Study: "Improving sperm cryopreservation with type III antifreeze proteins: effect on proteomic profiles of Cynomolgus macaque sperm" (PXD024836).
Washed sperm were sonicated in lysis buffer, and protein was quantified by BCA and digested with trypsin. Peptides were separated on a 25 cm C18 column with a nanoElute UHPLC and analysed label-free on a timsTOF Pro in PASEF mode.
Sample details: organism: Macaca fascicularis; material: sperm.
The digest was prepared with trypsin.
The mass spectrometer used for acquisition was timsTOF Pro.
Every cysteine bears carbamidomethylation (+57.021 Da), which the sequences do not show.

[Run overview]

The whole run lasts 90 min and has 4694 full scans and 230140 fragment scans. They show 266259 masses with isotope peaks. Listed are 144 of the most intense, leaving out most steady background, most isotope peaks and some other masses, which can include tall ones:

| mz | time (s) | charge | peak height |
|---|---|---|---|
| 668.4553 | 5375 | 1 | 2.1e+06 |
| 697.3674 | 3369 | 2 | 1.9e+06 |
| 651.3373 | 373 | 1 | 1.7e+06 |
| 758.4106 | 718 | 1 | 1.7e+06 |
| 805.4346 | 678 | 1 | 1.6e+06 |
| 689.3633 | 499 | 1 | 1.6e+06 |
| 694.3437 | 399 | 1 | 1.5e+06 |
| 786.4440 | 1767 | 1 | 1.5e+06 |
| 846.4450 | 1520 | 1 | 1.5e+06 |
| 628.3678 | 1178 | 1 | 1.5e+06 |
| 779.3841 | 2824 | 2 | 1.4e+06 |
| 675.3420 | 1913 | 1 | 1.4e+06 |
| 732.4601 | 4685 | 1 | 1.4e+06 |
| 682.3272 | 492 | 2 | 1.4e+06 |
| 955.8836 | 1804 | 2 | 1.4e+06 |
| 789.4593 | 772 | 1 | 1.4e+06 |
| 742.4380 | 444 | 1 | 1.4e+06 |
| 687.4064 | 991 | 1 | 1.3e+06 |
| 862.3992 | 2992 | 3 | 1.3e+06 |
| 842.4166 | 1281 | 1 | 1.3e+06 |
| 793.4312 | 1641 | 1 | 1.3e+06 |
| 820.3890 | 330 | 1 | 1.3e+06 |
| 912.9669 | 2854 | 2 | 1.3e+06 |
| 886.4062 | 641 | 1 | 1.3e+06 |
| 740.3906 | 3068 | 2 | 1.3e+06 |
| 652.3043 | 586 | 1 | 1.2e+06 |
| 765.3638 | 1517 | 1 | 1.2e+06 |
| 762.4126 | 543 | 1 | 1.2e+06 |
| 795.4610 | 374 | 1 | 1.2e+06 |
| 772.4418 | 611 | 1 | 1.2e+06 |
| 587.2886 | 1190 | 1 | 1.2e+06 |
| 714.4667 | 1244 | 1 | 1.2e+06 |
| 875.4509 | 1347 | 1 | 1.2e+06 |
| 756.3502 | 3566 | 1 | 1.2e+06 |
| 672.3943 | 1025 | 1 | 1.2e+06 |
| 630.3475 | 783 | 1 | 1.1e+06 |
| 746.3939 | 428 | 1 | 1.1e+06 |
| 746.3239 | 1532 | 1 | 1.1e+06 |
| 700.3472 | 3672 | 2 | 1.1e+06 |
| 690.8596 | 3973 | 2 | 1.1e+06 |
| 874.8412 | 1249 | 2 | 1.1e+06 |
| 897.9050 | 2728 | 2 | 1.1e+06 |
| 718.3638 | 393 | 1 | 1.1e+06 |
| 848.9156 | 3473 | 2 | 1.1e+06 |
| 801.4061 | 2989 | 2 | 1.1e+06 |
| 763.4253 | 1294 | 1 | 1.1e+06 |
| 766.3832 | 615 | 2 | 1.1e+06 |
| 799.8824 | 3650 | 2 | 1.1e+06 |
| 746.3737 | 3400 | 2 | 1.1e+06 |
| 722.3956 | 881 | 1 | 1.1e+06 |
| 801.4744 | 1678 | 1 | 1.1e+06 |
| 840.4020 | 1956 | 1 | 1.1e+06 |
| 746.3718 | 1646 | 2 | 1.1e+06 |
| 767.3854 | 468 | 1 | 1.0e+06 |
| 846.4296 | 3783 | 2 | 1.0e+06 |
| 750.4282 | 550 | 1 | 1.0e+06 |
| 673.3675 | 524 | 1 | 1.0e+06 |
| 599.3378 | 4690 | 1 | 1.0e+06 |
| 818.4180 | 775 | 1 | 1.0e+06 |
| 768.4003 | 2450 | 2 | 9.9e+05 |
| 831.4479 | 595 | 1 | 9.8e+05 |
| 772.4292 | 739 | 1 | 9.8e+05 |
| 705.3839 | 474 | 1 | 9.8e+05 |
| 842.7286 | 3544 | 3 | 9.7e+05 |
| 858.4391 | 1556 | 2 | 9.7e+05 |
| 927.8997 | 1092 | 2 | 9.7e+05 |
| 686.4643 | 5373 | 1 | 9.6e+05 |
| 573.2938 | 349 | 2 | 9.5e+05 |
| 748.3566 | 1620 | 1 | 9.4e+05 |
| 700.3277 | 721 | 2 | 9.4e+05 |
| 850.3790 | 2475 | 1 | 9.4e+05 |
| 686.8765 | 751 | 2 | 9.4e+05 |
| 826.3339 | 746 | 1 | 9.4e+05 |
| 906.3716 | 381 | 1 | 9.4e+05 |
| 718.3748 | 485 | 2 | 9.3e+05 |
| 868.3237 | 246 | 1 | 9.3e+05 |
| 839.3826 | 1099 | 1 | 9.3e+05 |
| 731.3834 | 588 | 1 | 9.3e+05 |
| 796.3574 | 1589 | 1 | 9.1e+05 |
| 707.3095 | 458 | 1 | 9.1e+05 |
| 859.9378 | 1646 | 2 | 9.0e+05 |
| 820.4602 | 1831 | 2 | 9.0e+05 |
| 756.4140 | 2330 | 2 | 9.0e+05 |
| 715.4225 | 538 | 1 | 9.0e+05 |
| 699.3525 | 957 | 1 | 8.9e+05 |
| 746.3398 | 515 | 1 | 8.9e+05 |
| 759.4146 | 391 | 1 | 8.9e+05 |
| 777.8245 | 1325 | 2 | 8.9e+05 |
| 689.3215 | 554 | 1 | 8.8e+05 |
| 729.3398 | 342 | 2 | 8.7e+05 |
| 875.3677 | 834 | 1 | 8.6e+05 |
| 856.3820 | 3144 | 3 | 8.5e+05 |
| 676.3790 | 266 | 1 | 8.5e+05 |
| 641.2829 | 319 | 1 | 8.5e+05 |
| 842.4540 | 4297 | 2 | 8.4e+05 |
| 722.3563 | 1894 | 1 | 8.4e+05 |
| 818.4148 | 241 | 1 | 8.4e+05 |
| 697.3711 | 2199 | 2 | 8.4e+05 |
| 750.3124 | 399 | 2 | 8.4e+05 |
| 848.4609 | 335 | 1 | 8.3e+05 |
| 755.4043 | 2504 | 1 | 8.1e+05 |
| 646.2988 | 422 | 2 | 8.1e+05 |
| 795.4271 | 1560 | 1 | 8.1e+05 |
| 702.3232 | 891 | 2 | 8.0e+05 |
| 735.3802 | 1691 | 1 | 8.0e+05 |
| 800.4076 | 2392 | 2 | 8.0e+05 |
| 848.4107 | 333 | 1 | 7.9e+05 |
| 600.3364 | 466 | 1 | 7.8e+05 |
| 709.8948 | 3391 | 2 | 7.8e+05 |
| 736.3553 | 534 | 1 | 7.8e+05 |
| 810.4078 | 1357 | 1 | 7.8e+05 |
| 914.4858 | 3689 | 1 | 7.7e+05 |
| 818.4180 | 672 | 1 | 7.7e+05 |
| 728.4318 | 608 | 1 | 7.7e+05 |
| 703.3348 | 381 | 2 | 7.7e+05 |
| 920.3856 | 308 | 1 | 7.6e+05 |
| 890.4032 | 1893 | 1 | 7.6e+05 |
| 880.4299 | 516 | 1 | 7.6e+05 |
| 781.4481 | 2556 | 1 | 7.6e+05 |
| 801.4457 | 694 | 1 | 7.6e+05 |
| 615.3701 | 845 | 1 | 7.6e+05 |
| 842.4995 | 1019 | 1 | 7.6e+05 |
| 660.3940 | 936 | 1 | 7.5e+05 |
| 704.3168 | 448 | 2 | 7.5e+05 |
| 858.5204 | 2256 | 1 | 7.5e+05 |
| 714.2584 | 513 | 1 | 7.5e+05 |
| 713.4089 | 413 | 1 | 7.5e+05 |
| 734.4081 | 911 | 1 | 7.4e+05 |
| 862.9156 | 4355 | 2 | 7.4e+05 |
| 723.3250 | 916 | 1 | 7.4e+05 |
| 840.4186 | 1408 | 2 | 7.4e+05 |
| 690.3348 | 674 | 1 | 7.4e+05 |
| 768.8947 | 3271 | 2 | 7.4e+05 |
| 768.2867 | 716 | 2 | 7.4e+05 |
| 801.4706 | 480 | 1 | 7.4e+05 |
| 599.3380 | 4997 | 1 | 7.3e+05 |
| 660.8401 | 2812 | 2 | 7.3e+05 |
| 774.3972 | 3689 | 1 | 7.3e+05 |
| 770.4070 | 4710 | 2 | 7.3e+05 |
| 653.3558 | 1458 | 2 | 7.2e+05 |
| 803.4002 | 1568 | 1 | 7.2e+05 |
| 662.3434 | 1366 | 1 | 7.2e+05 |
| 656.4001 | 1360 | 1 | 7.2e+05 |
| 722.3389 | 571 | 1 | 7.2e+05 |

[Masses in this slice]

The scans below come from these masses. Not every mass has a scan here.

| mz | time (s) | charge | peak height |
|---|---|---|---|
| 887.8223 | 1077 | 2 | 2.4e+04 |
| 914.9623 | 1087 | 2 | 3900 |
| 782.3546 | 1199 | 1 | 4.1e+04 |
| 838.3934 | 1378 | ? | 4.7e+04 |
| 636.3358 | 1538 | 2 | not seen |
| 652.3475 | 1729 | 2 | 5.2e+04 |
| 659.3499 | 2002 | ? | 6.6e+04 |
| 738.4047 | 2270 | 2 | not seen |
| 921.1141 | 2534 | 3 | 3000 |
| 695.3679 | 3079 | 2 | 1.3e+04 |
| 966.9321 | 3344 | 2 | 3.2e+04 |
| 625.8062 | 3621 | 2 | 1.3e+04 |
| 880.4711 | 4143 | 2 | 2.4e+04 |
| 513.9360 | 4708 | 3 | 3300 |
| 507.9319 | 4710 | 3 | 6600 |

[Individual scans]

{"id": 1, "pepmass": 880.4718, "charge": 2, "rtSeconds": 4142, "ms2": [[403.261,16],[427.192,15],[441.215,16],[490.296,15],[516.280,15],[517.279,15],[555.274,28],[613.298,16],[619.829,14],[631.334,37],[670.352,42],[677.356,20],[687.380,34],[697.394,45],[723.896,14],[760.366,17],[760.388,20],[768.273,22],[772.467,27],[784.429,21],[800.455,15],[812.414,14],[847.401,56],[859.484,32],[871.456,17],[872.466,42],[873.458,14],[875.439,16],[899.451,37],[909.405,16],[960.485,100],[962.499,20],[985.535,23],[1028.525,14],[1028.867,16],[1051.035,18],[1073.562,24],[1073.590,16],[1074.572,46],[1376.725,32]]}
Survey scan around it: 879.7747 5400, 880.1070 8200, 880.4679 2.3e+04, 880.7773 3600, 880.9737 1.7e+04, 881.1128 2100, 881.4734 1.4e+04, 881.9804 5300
First choice: TGLLMK(carb)LLSEQQEVK, tentative, 40%; alternatively something unlisted, tentative, 60%
What each peak is: {"960.485": "y8", "847.401": "y7", "670.352": "b6-NH3", "631.334": "y5", "687.380": "b6", "772.467": "a7", "760.388": "y6", "871.456": "precursor-H2O^2", "1073.590": "y9", "800.455": "b7", "516.280": "b5"}

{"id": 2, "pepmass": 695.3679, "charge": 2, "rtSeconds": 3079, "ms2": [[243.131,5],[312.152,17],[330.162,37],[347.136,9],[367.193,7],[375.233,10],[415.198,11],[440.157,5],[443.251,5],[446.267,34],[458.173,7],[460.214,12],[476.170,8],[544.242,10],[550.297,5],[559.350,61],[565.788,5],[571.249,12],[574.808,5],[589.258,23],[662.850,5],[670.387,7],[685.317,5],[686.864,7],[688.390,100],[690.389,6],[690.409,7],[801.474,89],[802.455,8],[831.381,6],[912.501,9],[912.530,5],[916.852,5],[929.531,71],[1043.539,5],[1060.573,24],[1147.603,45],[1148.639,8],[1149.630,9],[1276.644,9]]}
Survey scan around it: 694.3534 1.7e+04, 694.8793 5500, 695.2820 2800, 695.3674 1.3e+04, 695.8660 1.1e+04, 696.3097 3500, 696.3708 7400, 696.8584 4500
First choice: LESMQLELASLR, confident, 99%
What each peak is: {"688.390": "y6", "801.474": "y7", "929.531": "y8", "559.350": "y5", "1147.603": "y10", "330.162": "b3", "446.267": "y4", "1060.573": "y9", "589.258": "b5", "312.152": "b3-H2O", "571.249": "b5-H2O", "460.214": "int SMQL", "375.233": "y3", "912.501": "y8-NH3", "347.136": "int SMQ", "1276.644": "y11", "670.387": "y6-H2O", "831.381": "b7", "243.131": "b2", "565.788": "y10-NH3^2", "1043.539": "y9-NH3", "685.317": "b6-NH3"}

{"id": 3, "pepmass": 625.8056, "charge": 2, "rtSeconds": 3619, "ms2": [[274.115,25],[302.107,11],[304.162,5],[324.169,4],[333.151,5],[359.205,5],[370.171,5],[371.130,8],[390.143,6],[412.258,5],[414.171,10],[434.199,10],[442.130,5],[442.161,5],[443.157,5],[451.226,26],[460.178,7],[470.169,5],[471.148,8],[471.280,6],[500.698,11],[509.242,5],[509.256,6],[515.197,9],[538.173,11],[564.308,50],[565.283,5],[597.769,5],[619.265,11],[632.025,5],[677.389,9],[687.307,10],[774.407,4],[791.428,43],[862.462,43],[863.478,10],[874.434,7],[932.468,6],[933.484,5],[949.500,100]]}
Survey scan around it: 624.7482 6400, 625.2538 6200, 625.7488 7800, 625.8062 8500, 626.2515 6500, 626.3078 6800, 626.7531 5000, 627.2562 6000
First choice: DWSANLLFER, confident, 99%
What each peak is: {"949.500": "y8", "564.308": "y4", "862.462": "y7", "791.428": "y6", "451.226": "y3", "274.115": "a2", "302.107": "b2", "687.307": "b6", "434.199": "y3-NH3", "677.389": "y5", "371.130": "b3-H2O", "460.178": "b4", "932.468": "y8-NH3", "442.161": "b4-H2O", "304.162": "y2", "774.407": "y6-NH3"}

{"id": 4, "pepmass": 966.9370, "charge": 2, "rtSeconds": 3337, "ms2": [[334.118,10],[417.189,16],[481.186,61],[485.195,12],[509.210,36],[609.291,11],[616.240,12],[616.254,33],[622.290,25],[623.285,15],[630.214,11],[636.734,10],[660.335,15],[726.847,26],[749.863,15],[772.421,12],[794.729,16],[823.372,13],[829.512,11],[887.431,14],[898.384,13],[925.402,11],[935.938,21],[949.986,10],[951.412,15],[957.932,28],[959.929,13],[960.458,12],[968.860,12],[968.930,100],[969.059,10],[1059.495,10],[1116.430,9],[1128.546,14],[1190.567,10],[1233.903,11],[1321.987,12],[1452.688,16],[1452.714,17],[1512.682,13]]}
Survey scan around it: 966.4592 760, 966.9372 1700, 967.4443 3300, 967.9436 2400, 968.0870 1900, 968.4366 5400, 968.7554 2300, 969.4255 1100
First choice: M(ox)WFPEVQNIYYQGNK, tentative, 60%; alternatively something unlisted, tentative, 40%
What each peak is: {"481.186": "b3", "957.932": "precursor-H2O^2", "726.847": "y12^2", "1452.714": "y12", "417.189": "b3-CH4SO", "609.291": "y5", "334.118": "b2"}

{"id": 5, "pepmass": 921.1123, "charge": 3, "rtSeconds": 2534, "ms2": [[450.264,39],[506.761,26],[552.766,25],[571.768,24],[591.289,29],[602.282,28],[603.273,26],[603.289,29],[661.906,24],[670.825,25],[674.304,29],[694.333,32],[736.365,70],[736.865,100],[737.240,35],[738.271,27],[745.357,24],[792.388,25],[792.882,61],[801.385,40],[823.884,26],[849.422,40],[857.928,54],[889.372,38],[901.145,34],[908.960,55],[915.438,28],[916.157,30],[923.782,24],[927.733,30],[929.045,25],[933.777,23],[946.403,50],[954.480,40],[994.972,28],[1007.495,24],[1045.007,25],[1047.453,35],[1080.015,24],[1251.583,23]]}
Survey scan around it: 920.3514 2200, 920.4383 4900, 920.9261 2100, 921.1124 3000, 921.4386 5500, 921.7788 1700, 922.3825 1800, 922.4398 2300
First choice: LRPPVESYCSTPTLLTGDTAPEDNK, fairly confident, 90%
What each peak is: {"736.865": "y14^2+i", "736.365": "y14^2", "792.882": "b14-NH3^2", "857.928": "b15^2", "946.403": "y9", "849.422": "b15-NH3^2", "889.372": "y8", "1047.453": "y10", "694.333": "b12^2", "602.282": "y5", "915.438": "precursor-NH3^3", "792.388": "b14-H2O^2", "1045.007": "b19^2", "571.768": "y11-H2O^2"}

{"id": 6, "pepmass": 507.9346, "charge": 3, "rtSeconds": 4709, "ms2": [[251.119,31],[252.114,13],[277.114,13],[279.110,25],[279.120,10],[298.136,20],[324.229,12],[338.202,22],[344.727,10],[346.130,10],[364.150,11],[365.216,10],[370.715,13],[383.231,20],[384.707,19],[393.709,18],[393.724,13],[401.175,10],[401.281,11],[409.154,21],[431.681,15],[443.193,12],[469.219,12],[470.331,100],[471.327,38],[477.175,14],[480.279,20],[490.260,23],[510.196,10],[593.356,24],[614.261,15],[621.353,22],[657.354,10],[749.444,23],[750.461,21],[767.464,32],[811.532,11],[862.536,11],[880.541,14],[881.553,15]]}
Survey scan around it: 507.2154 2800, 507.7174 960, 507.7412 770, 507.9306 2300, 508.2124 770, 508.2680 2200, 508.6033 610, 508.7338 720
First choice: MFESFIES(-h2o)VPLLK, doubtful, 20%; alternatively MFESFIE(-h2o)SVPLLK, doubtful, 15%; alternatively something unlisted, leaning, 65%
Too few site-determining ions to place the modification firmly.
What each peak is under the best match: {"470.331": "y4", "767.464": "y7", "251.119": "a2", "749.444": "y7-H2O", "881.553": "y8+i", "880.541": "y8", "477.175": "b4-H2O", "324.229": "int PLL", "862.536": "y8-H2O", "364.150": "int FES", "279.120": "b2"}

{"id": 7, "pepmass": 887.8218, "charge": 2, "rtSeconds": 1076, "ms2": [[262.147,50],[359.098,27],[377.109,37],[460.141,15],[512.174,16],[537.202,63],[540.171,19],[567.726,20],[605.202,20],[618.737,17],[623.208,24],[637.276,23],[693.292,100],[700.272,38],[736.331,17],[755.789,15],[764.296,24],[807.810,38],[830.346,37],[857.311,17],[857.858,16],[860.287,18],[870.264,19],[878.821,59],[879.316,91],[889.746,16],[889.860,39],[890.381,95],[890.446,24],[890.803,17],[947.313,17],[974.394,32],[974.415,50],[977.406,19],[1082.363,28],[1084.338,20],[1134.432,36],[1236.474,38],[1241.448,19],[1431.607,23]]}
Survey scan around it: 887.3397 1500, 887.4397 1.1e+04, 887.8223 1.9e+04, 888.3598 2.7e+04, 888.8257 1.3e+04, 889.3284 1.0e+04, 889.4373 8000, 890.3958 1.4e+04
First choice: CSEYTCSGHGVCDSR, confident, 99%
What each peak is: {"693.292": "y6", "879.316": "precursor-NH3^2", "537.202": "y4", "878.821": "precursor-H2O^2", "262.147": "y2", "974.415": "y9", "807.810": "y14^2", "377.109": "b3", "830.346": "y7", "1134.432": "y10", "1082.363": "b9", "359.098": "b3-H2O", "623.208": "b5-H2O", "764.296": "y13^2", "567.726": "y10^2", "870.264": "b7-H2O", "540.171": "b4", "512.174": "a4", "755.789": "y13-NH3^2"}

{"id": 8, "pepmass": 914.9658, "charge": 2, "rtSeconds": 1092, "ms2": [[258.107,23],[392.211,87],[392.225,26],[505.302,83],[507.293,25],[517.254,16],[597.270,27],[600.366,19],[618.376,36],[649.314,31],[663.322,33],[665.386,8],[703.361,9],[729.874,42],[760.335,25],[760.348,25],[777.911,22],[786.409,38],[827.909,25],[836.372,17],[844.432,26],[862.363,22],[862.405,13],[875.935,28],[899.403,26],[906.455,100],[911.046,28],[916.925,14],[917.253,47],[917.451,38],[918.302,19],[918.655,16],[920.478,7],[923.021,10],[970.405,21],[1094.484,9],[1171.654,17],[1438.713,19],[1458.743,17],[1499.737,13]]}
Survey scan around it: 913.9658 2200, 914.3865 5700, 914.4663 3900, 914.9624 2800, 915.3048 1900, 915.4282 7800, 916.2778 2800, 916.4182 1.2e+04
First choice: AADLSSNTHSQVLLTGSK, fairly confident, 85%; alternatively something unlisted, doubtful, 15%
What each peak is: {"906.455": "precursor-NH3^2", "392.211": "y4", "729.874": "y14^2", "786.409": "y15^2", "618.376": "y6", "597.270": "b12-H2O^2", "760.348": "b8", "258.107": "b3", "777.911": "y15-NH3^2", "600.366": "y6-H2O", "1458.743": "y14", "1094.484": "b11-H2O"}

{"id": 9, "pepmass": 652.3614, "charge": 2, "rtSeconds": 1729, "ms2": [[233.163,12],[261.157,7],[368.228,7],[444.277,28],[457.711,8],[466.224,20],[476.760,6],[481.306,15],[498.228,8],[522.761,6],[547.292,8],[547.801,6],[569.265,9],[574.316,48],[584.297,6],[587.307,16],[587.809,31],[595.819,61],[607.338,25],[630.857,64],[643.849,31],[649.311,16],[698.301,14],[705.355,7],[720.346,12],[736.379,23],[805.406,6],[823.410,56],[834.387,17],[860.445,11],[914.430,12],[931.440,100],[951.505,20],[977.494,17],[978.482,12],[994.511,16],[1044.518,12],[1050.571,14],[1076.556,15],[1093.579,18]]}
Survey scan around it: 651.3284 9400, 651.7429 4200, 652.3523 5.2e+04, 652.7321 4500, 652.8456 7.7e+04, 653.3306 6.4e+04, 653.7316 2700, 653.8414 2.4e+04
First choice: LPVK(carb)SEYPSIK, fairly confident, 85%; alternatively something unlisted, doubtful, 15%
What each peak is: {"595.819": "y10^2", "823.410": "y7", "643.849": "precursor-NH3^2", "444.277": "y4", "607.338": "y5", "736.379": "y6", "1093.579": "y9", "977.494": "y8-NH3", "587.307": "y10-NH3^2", "994.511": "y8", "481.306": "b4", "1076.556": "y9-NH3", "1044.518": "b9", "860.445": "b7", "547.292": "y9^2", "368.228": "int PVK(carb)", "805.406": "y7-H2O", "584.297": "int PVK(carb)SE", "522.761": "b9^2"}

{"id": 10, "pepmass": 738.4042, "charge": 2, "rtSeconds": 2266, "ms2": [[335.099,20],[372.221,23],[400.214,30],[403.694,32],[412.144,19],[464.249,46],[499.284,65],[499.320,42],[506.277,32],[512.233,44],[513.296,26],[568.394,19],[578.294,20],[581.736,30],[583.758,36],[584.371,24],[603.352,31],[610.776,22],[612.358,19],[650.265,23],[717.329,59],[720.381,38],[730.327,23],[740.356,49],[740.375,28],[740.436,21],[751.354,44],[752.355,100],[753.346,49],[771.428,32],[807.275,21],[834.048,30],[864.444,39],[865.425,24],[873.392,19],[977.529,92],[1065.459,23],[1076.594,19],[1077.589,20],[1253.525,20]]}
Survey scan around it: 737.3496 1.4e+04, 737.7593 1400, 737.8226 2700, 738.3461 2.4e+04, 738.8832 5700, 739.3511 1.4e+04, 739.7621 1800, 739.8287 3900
First choice: VGDKVLLPEYGGTK, fairly confident, 90%
What each peak is: {"977.529": "y9", "499.284": "b5", "751.354": "y7", "864.444": "y8", "400.214": "b4", "584.371": "a6", "372.221": "a4", "1077.589": "y10+i", "612.358": "b6", "1076.594": "y10"}

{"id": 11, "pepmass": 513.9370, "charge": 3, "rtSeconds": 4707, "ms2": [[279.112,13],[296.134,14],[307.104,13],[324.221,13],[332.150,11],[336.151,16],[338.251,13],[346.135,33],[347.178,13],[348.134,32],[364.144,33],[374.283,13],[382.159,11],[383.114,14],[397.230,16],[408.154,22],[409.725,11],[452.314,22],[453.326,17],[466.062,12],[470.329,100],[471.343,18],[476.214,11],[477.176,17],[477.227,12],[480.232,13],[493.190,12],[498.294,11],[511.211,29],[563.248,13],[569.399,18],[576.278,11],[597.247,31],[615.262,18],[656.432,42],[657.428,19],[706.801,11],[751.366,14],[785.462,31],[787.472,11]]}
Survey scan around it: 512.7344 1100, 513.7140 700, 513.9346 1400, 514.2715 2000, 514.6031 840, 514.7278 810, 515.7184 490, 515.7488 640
First choice: MFESFIESVPLLK, confident, 99%
What each peak is: {"470.329": "y4", "656.432": "y6", "346.135": "int FES-H2O", "364.144": "int FES", "785.462": "y7", "511.211": "int FESF", "408.154": "b3", "569.399": "y5", "477.176": "b4-H2O", "279.112": "b2", "477.227": "int ESFI"}

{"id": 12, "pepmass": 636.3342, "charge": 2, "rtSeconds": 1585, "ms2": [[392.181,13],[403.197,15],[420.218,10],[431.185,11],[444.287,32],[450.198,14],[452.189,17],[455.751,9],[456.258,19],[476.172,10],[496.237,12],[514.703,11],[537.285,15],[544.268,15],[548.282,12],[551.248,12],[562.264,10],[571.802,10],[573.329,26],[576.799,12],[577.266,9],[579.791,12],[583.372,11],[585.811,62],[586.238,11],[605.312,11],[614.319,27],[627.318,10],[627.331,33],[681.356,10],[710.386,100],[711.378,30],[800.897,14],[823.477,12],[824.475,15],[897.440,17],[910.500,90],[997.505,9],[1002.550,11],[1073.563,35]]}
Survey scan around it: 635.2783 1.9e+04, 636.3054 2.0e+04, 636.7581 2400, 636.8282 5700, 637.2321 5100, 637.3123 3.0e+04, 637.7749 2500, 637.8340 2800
First choice: TPYSLHEVAVR, confident, 99%
What each peak is: {"710.386": "y6", "910.500": "y8", "585.811": "y10^2", "1073.563": "y9", "627.331": "precursor-H2O^2", "444.287": "y4", "573.329": "y5", "544.268": "b5-H2O", "537.285": "y9^2", "823.477": "y7", "431.185": "b4-H2O", "455.751": "y8^2"}

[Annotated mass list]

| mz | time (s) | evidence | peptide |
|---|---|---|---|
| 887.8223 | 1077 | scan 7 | CSEYTCSGHGVCDSR |
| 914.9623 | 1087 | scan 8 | AADLSSNTHSQVLLTGSK |
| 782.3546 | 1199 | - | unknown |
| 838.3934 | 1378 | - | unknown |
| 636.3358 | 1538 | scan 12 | TPYSLHEVAVR |
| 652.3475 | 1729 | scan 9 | LPVK(carb)SEYPSIK |
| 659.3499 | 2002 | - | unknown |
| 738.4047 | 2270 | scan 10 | VGDKVLLPEYGGTK |
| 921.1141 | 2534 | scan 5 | LRPPVESYCSTPTLLTGDTAPEDNK |
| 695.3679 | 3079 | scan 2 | LESMQLELASLR |
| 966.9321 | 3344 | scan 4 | M(ox)WFPEVQNIYYQGNK (uncertain) |
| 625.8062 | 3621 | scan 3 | DWSANLLFER |
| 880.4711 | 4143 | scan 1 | TGLLMK(carb)LLSEQQEVK (only a guess) |
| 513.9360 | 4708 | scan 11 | MFESFIESVPLLK |
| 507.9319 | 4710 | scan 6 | MFESFIES(-h2o)VPLLK (only a guess) |